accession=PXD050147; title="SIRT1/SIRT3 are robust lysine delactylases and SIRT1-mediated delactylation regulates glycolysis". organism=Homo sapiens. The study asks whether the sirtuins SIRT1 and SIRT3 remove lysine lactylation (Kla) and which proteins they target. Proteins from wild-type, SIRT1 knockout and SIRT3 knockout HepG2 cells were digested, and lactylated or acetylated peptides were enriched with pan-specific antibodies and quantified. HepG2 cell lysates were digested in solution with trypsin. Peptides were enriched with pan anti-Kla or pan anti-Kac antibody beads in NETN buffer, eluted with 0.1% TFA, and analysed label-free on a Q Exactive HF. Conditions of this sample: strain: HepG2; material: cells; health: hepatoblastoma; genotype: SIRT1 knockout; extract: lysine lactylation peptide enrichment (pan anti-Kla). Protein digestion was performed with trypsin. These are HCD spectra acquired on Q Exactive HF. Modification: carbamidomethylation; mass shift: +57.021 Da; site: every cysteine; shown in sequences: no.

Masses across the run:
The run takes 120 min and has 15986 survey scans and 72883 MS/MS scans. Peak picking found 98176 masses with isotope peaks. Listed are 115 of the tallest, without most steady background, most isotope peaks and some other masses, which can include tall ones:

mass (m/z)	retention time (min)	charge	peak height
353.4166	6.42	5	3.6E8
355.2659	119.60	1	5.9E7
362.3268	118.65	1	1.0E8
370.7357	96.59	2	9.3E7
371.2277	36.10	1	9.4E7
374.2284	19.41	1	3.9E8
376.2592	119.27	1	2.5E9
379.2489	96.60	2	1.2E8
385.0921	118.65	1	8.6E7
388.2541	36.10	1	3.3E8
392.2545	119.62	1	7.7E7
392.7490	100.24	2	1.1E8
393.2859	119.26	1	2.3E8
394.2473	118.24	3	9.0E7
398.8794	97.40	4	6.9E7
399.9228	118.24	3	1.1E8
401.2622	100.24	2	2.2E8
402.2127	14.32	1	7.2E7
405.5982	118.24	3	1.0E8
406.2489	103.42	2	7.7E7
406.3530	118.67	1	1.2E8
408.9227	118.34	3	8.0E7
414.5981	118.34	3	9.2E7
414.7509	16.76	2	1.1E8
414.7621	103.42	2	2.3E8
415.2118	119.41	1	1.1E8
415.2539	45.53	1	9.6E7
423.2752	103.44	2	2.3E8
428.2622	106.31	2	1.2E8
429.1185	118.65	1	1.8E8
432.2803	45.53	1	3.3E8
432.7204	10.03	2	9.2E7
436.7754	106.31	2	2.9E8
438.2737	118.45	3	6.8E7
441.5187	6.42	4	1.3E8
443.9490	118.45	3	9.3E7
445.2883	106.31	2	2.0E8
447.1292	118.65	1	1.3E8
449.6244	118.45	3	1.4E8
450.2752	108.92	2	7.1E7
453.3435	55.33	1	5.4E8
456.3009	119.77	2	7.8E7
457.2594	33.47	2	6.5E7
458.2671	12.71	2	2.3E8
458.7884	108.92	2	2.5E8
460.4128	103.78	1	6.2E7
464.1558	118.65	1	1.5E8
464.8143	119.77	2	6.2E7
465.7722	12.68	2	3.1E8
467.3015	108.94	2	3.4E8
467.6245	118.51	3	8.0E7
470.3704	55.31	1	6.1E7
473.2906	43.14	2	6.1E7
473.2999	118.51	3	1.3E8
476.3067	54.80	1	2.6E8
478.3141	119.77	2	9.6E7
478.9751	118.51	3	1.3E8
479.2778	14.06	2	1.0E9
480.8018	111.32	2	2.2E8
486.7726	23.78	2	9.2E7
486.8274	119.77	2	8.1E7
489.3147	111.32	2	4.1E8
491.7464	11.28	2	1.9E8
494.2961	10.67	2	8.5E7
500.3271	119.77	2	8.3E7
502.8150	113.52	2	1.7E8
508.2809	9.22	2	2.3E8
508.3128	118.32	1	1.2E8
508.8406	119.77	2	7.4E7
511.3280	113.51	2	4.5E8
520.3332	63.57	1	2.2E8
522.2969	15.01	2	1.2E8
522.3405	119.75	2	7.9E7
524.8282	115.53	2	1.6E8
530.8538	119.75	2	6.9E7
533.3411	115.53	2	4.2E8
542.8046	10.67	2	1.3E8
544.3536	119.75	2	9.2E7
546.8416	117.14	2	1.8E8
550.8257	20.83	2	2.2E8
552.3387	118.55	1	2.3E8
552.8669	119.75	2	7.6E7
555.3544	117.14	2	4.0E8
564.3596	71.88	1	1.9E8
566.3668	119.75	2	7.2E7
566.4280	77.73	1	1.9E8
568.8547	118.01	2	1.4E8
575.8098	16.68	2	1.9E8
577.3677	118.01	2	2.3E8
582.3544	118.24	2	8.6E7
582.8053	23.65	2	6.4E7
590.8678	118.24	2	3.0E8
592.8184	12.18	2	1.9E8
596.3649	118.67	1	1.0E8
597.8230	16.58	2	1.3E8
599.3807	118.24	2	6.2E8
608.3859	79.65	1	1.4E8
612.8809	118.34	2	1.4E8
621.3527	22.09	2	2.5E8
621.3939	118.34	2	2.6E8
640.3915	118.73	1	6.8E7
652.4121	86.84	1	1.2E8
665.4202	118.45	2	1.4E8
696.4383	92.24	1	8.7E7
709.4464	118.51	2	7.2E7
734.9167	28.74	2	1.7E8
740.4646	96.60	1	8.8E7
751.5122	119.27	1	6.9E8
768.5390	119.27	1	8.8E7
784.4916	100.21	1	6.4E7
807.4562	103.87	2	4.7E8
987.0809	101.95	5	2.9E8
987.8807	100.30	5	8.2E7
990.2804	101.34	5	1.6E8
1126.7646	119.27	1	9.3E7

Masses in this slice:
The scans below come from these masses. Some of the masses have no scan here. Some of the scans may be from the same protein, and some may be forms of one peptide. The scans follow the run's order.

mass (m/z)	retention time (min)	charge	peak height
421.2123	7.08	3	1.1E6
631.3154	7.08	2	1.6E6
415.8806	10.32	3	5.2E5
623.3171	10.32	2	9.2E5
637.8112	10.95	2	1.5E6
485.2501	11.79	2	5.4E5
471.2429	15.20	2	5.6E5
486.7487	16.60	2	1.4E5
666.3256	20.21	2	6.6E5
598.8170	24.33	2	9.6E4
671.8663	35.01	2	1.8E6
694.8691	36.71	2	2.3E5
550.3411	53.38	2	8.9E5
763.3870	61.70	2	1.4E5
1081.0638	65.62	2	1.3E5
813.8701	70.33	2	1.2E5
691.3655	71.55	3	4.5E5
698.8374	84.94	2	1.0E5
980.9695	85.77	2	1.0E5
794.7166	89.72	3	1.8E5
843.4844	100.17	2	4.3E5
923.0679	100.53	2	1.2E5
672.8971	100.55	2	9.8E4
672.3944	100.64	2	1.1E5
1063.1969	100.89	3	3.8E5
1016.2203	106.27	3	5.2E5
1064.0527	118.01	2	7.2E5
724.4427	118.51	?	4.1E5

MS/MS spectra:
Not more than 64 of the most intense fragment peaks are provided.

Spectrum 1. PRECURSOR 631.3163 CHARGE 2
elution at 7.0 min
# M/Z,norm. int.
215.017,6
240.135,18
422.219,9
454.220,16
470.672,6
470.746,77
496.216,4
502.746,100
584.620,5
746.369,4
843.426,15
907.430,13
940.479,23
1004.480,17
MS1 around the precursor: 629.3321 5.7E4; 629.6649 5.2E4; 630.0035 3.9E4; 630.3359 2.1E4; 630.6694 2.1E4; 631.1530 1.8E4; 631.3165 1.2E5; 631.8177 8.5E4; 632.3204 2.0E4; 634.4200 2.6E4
Proposed peptides:
  EKPPNK(+72.02)SSM(+15.99)R [speculative]
Fragment assignments: [(240.135, "b(2)-H2O"), (422.219, "y(7)-CH4SO 2+"), (454.220, "y(7) 2+"), (470.746, "b(8) 2+"), (496.216, "y(4)"), (502.746, "y(8) 2+"), (907.430, "y(7)"), (940.479, "b(8)"), (1004.480, "y(8)")]

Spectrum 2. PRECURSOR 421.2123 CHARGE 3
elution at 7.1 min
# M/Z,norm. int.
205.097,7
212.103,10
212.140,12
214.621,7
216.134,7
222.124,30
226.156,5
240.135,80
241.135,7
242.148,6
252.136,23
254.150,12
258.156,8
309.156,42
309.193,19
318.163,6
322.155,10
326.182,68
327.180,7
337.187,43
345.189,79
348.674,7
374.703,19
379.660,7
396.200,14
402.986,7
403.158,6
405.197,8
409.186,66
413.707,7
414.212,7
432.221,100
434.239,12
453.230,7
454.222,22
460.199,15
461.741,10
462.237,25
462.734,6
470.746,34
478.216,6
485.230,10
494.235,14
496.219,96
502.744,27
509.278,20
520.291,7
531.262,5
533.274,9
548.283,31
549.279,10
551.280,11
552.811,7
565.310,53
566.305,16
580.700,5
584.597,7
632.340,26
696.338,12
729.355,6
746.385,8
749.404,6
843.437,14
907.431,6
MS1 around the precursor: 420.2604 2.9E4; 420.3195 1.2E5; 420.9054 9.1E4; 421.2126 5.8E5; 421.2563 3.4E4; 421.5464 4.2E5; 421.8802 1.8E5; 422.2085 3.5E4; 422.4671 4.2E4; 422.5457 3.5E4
Proposed peptides:
  EKPPNK(+72.02)SSM(+15.99)R [fair]
Fragment assignments: [(205.097, "y(3) 2+"), (240.135, "b(2)-H2O"), (258.156, "y(2)-CH4SO"), (309.156, "PPN internal"), (322.155, "y(2)"), (337.187, "b(3)-H2O"), (345.189, "y(3)-CH4SO"), (348.674, "y(5) 2+"), (374.703, "b(6)-H2O 2+"), (409.186, "y(3)"), (432.221, "y(4)-CH4SO"), (434.239, "b(4)-H2O"), (454.222, "y(7) 2+"), (461.741, "b(8)-H2O 2+"), (470.746, "b(8) 2+"), (478.216, "y(4)-H2O"), (494.235, "y(8)-NH3 2+"), (496.219, "y(4)"), (502.744, "y(8) 2+"), (548.283, "b(5)-H2O"), (632.340, "y(5)-CH4SO"), (696.338, "y(5)"), (746.385, "y(6)-CH4SO"), (843.437, "y(7)-CH4SO"), (907.431, "y(7)")]

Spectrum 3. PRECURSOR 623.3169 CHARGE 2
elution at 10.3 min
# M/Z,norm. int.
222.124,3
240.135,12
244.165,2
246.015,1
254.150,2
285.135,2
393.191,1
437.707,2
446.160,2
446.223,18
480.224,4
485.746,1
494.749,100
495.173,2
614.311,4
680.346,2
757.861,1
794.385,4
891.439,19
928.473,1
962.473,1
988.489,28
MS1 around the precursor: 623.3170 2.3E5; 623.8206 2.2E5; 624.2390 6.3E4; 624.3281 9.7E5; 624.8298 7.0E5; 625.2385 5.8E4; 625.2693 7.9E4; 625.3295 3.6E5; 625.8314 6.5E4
Proposed peptides:
  EKPPNK(+72.02)SSMR [fair]
Fragment assignments: [(240.135, "b(2)-H2O"), (393.191, "y(3)"), (437.707, "y(7)-NH3 2+"), (446.223, "y(7) 2+"), (480.224, "y(4)"), (485.746, "y(8)-H2O 2+"), (494.749, "y(8) 2+"), (614.311, "p-H2O 2+"), (680.346, "y(5)"), (794.385, "y(6)"), (891.439, "y(7)"), (988.489, "y(8)")]

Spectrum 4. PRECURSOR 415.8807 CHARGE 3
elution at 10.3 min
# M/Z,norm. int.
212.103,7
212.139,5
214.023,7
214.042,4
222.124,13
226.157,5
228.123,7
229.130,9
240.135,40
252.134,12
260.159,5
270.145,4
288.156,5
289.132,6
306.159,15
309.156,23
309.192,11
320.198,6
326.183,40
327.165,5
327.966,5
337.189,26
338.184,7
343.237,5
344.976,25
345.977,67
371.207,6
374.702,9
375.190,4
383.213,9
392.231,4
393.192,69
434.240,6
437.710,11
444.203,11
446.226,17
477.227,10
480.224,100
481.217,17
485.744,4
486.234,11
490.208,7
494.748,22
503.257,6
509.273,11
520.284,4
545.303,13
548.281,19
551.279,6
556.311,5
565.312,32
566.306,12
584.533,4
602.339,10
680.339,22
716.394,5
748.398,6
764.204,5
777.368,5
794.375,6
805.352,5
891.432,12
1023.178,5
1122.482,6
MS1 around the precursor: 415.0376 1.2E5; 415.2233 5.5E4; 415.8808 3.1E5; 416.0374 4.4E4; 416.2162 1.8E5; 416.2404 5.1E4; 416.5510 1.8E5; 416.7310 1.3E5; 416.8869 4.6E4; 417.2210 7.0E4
Proposed peptides:
  EKPPNK(+72.02)SSMR [fair]
Fragment assignments: [(212.103, "PN internal"), (226.157, "KP internal"), (240.135, "b(2)-H2O"), (260.159, "K(+72.02)S-CO internal"), (270.145, "K(+72.02)S-H2O internal"), (288.156, "K(+72.02)S internal"), (289.132, "y(2)-NH3"), (306.159, "y(2)"), (309.156, "PPN internal"), (337.189, "b(3)-H2O"), (374.702, "b(6)-H2O 2+"), (375.190, "b(6)-NH3 2+"), (393.192, "y(3)"), (434.240, "b(4)-H2O"), (437.710, "y(7)-NH3 2+"), (446.226, "y(7) 2+"), (480.224, "y(4)"), (485.744, "y(8)-H2O 2+"), (486.234, "y(8)-NH3 2+"), (494.748, "y(8) 2+"), (509.273, "PPNK(+72.02) internal"), (548.281, "b(5)-H2O"), (680.339, "y(5)"), (748.398, "b(6)-H2O"), (794.375, "y(6)"), (891.432, "y(7)")]

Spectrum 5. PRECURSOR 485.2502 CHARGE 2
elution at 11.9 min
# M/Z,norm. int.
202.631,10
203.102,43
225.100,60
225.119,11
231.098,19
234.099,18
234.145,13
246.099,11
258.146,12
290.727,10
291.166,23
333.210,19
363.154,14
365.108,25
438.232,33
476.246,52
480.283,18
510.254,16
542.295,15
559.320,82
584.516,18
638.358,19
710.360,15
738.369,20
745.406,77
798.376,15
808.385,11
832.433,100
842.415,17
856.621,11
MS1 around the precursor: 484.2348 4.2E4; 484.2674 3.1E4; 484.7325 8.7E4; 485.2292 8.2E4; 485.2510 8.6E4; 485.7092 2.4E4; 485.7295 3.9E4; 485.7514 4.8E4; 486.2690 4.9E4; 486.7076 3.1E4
Proposed peptides:
  HSWPK(+72.02)SR [good]
Fragment assignments: [(225.100, "b(2)"), (476.246, "p-H2O 2+"), (542.295, "y(4)-NH3"), (559.320, "y(4)"), (745.406, "y(5)"), (832.433, "y(6)")]

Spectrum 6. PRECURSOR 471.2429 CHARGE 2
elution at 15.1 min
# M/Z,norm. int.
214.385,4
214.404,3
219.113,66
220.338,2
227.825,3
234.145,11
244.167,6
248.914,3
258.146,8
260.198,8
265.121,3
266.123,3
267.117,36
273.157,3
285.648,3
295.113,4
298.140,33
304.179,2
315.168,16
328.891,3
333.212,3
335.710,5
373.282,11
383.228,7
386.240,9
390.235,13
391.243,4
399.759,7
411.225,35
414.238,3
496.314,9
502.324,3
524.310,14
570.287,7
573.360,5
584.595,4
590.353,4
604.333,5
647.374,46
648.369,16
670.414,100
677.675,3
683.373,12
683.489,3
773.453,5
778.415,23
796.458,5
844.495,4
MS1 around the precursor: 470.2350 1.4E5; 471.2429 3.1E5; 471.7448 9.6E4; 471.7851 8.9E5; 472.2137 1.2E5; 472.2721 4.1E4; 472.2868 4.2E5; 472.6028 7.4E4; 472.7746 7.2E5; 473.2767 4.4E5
Proposed peptides:
  YMGK(+72.02)GVSK [good]
Fragment assignments: [(234.145, "y(2)"), (267.117, "a(2)"), (295.113, "b(2)"), (315.168, "GK(+72.02)G internal"), (333.212, "y(3)"), (390.235, "y(4)"), (414.238, "GK(+72.02)GV internal"), (590.353, "y(5)"), (647.374, "y(6)"), (778.415, "y(7)")]

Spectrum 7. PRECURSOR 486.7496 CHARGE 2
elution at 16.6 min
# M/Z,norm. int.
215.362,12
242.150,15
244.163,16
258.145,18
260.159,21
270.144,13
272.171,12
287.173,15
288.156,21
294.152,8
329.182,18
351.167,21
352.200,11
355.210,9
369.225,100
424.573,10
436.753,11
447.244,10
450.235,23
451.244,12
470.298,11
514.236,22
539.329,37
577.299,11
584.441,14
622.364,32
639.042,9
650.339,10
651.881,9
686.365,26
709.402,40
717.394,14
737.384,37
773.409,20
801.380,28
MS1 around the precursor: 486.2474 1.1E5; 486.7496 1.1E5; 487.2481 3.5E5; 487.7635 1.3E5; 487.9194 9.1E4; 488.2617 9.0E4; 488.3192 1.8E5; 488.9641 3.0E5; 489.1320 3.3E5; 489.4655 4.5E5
Proposed peptides:
  GLSK(+72.02)YGM(+15.99)K isolated at M+1 [tentative]
Fragment assignments: [(258.145, "b(3)"), (287.173, "y(3)-CH4SO"), (294.152, "y(2)"), (351.167, "y(3)"), (450.235, "y(4)-CH4SO"), (514.236, "y(4)"), (737.384, "y(6)-CH4SO"), (801.380, "y(6)")]

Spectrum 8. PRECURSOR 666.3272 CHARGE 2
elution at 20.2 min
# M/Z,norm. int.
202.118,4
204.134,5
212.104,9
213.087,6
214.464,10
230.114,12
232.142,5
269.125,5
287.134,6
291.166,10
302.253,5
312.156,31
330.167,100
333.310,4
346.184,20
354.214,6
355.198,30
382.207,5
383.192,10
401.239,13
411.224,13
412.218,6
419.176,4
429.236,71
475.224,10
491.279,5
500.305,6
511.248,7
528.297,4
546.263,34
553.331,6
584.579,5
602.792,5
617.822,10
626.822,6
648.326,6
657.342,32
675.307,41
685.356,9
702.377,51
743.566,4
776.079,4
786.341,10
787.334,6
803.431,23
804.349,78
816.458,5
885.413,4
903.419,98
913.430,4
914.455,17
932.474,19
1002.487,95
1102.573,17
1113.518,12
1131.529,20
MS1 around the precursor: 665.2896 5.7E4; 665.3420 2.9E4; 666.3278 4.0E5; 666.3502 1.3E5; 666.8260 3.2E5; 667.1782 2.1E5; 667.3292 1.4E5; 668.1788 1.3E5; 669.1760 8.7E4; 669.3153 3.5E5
Proposed peptides:
  K(+72.02)EVVEEAENGR [fair]
Fragment assignments: [(232.142, "y(2)"), (312.156, "b(2)-H2O"), (330.167, "b(2)"), (346.184, "y(3)"), (401.239, "a(3)"), (411.224, "b(3)-H2O"), (429.236, "b(3)"), (475.224, "y(4)"), (546.263, "y(5)"), (657.342, "b(5)"), (675.307, "y(6)"), (786.341, "y(7)-H2O"), (804.349, "y(7)"), (885.413, "y(8)-H2O"), (903.419, "y(8)"), (1002.487, "y(9)"), (1113.518, "y(10)-H2O"), (1131.529, "y(10)")]

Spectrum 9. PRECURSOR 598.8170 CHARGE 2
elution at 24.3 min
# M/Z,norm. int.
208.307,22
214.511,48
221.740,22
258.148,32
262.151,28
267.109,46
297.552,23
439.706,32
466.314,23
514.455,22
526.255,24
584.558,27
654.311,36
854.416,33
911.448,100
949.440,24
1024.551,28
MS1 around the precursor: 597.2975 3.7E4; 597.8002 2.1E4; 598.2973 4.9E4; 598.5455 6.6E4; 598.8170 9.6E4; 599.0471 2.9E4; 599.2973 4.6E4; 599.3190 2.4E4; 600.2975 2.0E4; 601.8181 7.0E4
Proposed peptides:
  TAIGK(+72.02)AGYTDK [good]
Fragment assignments: [(526.255, "y(4)"), (654.311, "y(6)"), (854.416, "y(7)"), (911.448, "y(8)"), (1024.551, "y(9)")]

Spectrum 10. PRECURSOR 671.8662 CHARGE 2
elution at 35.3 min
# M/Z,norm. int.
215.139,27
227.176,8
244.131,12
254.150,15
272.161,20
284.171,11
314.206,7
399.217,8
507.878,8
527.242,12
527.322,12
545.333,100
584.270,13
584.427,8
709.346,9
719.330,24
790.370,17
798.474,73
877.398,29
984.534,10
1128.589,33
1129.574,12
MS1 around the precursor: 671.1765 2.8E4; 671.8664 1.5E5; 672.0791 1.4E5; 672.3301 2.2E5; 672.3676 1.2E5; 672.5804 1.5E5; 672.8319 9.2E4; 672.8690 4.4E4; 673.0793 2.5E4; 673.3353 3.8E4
Proposed peptides:
  TIGSGEPGVPTK(+72.02)K [tentative]
Fragment assignments: [(215.139, "b(2)"), (254.150, "b(3)-H2O"), (272.161, "b(3)"), (527.242, "b(6)-H2O"), (527.322, "y(4)-H2O"), (545.333, "y(4)"), (798.474, "y(7)"), (984.534, "y(9)"), (1128.589, "y(11)")]

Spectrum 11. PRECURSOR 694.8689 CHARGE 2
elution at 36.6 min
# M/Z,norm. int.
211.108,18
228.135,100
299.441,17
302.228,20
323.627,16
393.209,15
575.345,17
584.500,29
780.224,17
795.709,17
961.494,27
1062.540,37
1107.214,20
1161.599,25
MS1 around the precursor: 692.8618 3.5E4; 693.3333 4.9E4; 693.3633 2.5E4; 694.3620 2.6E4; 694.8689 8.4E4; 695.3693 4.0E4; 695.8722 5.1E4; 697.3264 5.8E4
Proposed peptides:
  LNVTEQEK(+72.02)IDK [speculative]
Fragment assignments: [(211.108, "b(2)-NH3"), (228.135, "b(2)"), (575.345, "y(4)"), (961.494, "y(7)"), (1062.540, "y(8)"), (1161.599, "y(9)")]

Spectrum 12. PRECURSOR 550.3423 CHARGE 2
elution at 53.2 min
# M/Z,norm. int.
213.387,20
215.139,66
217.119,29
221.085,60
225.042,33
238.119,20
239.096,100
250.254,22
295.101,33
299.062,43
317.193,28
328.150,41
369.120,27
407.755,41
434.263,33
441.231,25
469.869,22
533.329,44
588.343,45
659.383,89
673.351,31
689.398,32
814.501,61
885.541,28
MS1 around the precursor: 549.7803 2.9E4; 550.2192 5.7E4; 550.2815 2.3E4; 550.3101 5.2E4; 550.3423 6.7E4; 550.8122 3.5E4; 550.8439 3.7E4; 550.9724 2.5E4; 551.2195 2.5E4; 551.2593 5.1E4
Proposed peptides:
  TIAPALVSK(+72.02)K [speculative]
Fragment assignments: [(215.139, "b(2)"), (407.755, "y(7) 2+"), (434.263, "y(3)"), (533.329, "y(4)"), (814.501, "y(7)"), (885.541, "y(8)")]

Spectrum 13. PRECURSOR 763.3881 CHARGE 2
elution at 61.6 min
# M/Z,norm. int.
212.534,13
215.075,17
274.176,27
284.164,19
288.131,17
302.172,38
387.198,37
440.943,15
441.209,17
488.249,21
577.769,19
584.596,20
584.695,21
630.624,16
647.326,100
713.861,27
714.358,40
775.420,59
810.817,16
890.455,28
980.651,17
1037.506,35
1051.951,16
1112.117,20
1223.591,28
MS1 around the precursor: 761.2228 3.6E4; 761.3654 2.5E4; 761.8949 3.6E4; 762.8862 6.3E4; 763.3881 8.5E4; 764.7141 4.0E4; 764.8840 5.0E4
Proposed peptides:
  K(+72.02)TWFDKPNFNR isolated at M+1 [good]
Fragment assignments: [(274.176, "a(2)"), (284.164, "b(2)-H2O"), (288.131, "TW internal"), (302.172, "b(2)"), (488.249, "b(3)"), (647.326, "y(5)"), (775.420, "y(6)"), (890.455, "y(7)"), (1037.506, "y(8)"), (1223.591, "y(9)")]

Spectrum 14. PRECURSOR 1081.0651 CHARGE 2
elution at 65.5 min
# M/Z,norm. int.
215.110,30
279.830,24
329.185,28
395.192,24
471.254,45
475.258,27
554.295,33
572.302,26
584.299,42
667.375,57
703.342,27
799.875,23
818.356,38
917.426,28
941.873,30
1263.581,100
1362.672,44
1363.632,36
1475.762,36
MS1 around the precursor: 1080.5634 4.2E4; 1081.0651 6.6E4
Proposed peptides:
  AAQK(+72.02)TLLVSTSAVDNNEAQK isolated at M+1 [tentative]
Fragment assignments: [(329.185, "y(3)-NH3"), (471.254, "b(4)"), (475.258, "y(4)"), (554.295, "b(5)-H2O"), (572.302, "b(5)"), (667.375, "b(6)-H2O"), (703.342, "y(6)"), (818.356, "y(7)"), (917.426, "y(8)"), (1263.581, "y(12)"), (1362.672, "y(13)"), (1475.762, "y(14)")]

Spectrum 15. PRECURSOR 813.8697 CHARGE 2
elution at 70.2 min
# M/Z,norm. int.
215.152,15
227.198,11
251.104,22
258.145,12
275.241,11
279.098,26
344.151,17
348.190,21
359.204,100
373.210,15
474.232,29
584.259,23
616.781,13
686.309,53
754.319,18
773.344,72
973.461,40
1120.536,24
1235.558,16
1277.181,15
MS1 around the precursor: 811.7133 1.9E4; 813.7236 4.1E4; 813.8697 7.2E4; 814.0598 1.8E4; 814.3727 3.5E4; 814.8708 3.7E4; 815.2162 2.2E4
Proposed peptides:
  YDLDFK(+72.02)SPDDPSR [fair]
Fragment assignments: [(251.104, "a(2)"), (279.098, "b(2)"), (348.190, "FK(+72.02) internal"), (359.204, "y(3)"), (474.232, "y(4)"), (686.309, "y(6)"), (773.344, "y(7)"), (973.461, "y(8)"), (1120.536, "y(9)"), (1235.558, "y(10)")]

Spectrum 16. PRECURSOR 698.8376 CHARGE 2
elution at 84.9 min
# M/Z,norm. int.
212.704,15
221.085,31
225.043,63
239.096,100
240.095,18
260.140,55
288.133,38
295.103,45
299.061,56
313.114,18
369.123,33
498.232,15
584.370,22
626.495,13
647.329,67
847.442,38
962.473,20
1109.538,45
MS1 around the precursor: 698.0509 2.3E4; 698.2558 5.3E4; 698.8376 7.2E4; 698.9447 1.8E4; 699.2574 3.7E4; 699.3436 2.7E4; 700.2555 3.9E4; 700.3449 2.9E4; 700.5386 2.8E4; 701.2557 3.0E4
Proposed peptides:
  TWFDK(+72.02)PNFNR [tentative]
Fragment assignments: [(260.140, "a(2)"), (288.133, "b(2)"), (647.329, "y(5)"), (847.442, "y(6)"), (962.473, "y(7)"), (1109.538, "y(8)")]

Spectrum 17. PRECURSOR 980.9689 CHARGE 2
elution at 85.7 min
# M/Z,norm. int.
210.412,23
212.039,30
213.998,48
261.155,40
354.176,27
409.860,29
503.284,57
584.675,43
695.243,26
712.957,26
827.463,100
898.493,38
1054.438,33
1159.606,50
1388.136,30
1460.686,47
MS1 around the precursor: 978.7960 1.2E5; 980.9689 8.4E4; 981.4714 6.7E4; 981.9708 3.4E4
Proposed peptides:
  DATNVGDEGGFAPNILENK [good]
Fragment assignments: [(261.155, "y(2)"), (503.284, "y(4)"), (827.463, "y(7)"), (898.493, "y(8)"), (1159.606, "y(11)"), (1460.686, "y(14)")]

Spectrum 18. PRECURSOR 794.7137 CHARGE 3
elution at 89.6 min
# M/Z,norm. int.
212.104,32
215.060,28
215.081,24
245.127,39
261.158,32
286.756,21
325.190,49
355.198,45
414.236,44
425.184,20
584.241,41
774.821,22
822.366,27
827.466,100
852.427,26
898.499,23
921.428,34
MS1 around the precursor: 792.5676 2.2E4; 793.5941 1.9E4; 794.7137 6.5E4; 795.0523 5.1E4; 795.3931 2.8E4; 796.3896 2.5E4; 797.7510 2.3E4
Proposed peptides:
  YGK(+72.02)DATNVGDEGGFAPNILENK isolated at M+1 [tentative]
Fragment assignments: [(212.104, "PN internal"), (261.158, "y(2)"), (325.190, "PNI internal"), (414.236, "y(7) 2+"), (822.366, "b(7)"), (827.466, "y(7)"), (898.499, "y(8)"), (921.428, "b(8)")]

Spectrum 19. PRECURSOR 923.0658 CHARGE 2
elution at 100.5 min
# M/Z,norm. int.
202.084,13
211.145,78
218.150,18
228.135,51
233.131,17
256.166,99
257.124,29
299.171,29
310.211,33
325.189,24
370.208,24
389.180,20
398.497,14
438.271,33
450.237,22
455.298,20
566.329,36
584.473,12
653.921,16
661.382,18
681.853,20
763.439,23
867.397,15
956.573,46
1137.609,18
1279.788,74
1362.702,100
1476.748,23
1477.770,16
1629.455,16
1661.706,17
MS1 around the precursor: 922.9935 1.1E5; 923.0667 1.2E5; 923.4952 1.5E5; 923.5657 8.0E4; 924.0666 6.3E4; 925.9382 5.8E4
Proposed peptides:
  PLVQQPILPVVK(+72.02)QSVK [speculative]
  PLVQQPILPVVKQSVK(+72.02) [speculative]
Fragment assignments (best match): [(211.145, "b(2)"), (310.211, "b(3)"), (438.271, "b(4)"), (566.329, "b(5)"), (661.382, "y(5)"), (956.573, "y(8)"), (1279.788, "y(11)")]

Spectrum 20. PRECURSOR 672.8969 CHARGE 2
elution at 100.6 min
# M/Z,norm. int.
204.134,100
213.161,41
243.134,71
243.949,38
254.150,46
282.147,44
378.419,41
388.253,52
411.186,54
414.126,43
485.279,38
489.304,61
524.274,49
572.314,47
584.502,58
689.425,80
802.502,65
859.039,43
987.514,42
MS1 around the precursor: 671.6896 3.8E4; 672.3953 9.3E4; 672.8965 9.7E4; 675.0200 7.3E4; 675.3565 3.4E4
Proposed peptides:
  EGLELLK(+72.02)TAIGK isolated at M+1 [tentative]
Fragment assignments: [(204.134, "y(2)"), (243.134, "LE internal"), (282.147, "b(3)-H2O"), (388.253, "y(4)"), (411.186, "b(4)-H2O"), (489.304, "y(5)"), (524.274, "b(5)-H2O"), (689.425, "y(6)"), (802.502, "y(7)")]

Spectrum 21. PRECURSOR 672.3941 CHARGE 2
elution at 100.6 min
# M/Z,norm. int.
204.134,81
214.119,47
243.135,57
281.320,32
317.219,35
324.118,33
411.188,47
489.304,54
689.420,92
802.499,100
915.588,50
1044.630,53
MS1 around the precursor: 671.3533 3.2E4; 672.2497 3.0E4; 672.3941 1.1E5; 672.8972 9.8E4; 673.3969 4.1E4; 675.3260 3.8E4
Proposed peptides:
  EGLELLK(+72.02)TAIGK [fair]
Fragment assignments: [(204.134, "y(2)"), (243.135, "LE internal"), (317.219, "y(3)"), (411.188, "b(4)-H2O"), (489.304, "y(5)"), (689.420, "y(6)"), (802.499, "y(7)"), (915.588, "y(8)"), (1044.630, "y(9)")]

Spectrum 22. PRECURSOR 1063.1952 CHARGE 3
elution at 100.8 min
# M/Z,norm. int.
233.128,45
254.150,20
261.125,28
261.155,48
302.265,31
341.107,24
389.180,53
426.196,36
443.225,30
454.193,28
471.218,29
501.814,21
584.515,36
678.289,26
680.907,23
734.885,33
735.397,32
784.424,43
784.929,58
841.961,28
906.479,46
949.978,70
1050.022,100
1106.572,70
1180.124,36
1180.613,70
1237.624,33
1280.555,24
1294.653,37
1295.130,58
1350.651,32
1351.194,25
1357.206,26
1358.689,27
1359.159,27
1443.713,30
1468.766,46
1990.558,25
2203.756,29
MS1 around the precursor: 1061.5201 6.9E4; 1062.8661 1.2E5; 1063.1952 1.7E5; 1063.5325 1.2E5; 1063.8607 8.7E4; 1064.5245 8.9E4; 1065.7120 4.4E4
Proposed peptides:
  GQDGLQNDFLSISEDVPRPPDTVSTGK(+72.02)GGK isolated at M+1 [speculative]
Fragment assignments: [(261.155, "y(3)"), (341.107, "b(4)-NH3"), (443.225, "a(5)"), (454.193, "b(5)-NH3"), (471.218, "b(5)"), (734.885, "y(14) 2+"), (784.424, "y(15) 2+"), (784.929, "y(15) 2+ 13C"), (906.479, "y(9)"), (949.978, "y(18) 2+"), (1050.022, "y(20) 2+"), (1106.572, "y(21) 2+"), (1180.124, "y(22) 2+"), (1237.624, "y(23) 2+"), (1294.653, "y(24) 2+"), (1358.689, "y(25) 2+"), (1443.713, "y(27) 2+"), (1468.766, "y(14)")]

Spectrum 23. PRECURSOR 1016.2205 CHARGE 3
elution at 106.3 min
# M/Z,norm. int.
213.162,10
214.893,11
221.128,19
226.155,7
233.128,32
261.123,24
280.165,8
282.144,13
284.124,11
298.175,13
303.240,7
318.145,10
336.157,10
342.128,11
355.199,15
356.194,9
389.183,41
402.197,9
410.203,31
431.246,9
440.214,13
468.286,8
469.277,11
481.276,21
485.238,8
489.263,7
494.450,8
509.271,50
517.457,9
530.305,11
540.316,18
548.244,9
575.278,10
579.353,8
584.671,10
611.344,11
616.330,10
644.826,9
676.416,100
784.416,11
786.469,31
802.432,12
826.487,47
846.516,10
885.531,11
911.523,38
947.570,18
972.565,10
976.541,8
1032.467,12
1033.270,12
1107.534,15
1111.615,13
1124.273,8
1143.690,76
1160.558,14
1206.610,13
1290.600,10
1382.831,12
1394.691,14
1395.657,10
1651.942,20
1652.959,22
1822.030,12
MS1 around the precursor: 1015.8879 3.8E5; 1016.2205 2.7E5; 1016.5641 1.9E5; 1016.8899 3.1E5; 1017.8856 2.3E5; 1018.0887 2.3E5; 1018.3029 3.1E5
Proposed peptides:
  TFSWASVTSK(+72.02)NLPPSGAVPVTGIPPHVVK isolated at M+1 [tentative]
Fragment assignments: [(221.128, "a(2)"), (280.165, "PVT-H2O internal"), (282.144, "PPS internal"), (298.175, "PVT internal"), (318.145, "b(3)-H2O"), (336.157, "b(3)"), (355.199, "PVTG internal"), (402.197, "SK(+72.02)N internal"), (410.203, "PPSGA internal"), (468.286, "PVTGI internal"), (509.271, "PPSGAV internal"), (575.278, "b(10)-H2O 2+"), (579.353, "y(5)"), (676.416, "y(6)"), (826.487, "y(17) 2+"), (846.516, "y(8)"), (947.570, "y(9)"), (1143.690, "y(11)"), (1394.691, "b(12)"), (1651.942, "y(17)"), (1652.959, "y(17) 13C")]

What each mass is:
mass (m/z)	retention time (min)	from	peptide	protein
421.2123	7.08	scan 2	EKPPNK(+72.02)SSM(+15.99)R (uncertain)	RBM26, if the peptide is right
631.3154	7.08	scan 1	EKPPNK(+72.02)SSM(+15.99)R (only a guess)	RBM26, if the peptide is right
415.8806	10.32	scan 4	EKPPNK(+72.02)SSMR (uncertain)	RBM26, if the peptide is right
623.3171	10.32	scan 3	EKPPNK(+72.02)SSMR (uncertain)	RBM26, if the peptide is right
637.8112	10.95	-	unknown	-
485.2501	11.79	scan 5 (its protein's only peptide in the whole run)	HSWPK(+72.02)SR	PUS7 (rests on one peptide)
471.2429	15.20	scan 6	YMGK(+72.02)GVSK	ENO1
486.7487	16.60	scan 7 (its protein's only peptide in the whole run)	GLSK(+72.02)YGM(+15.99)K isolated at M+1 (only a guess)	PUS7, if the peptide is right (rests on one peptide)
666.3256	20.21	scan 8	K(+72.02)EVVEEAENGR (uncertain)	PTMA, if the peptide is right
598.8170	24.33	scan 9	TAIGK(+72.02)AGYTDK	ENO1
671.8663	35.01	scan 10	TIGSGEPGVPTK(+72.02)K (only a guess)	RBM26, if the peptide is right
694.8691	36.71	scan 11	LNVTEQEK(+72.02)IDK (only a guess)	ENO1, if the peptide is right
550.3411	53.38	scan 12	TIAPALVSK(+72.02)K (only a guess)	ENO1, if the peptide is right
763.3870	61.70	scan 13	K(+72.02)TWFDKPNFNR isolated at M+1	RBM26
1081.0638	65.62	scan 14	AAQK(+72.02)TLLVSTSAVDNNEAQK isolated at M+1 (only a guess)	RBM26, if the peptide is right
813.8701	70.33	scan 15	YDLDFK(+72.02)SPDDPSR (uncertain)	ENO1, if the peptide is right
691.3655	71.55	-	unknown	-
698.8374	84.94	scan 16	TWFDK(+72.02)PNFNR (only a guess)	RBM26, if the peptide is right
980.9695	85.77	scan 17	DATNVGDEGGFAPNILENK	ENO1
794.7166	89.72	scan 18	YGK(+72.02)DATNVGDEGGFAPNILENK isolated at M+1 (only a guess)	ENO1, if the peptide is right
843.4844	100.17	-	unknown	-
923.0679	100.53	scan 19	PLVQQPILPVVK(+72.02)QSVK (only a guess)	RBM26, if the peptide is right
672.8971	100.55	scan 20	EGLELLK(+72.02)TAIGK isolated at M+1 (only a guess)	ENO1, if the peptide is right
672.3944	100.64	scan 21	EGLELLK(+72.02)TAIGK (uncertain)	ENO1, if the peptide is right
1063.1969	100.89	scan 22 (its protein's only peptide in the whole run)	GQDGLQNDFLSISEDVPRPPDTVSTGK(+72.02)GGK isolated at M+1 (only a guess)	PUS7, if the peptide is right (rests on one peptide)
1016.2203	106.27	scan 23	TFSWASVTSK(+72.02)NLPPSGAVPVTGIPPHVVK isolated at M+1 (only a guess)	G3BP1, if the peptide is right
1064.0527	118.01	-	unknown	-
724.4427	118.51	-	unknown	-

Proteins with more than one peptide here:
- Scans 6, 9 and 17: 3 peptides of Alpha-enolase (ENO1, P06733). These scans cover residues 57-64, 203-221 and 229-239 of its 434 residues. Scans 11, 12, 15, 18, 20 and 21 may belong here too.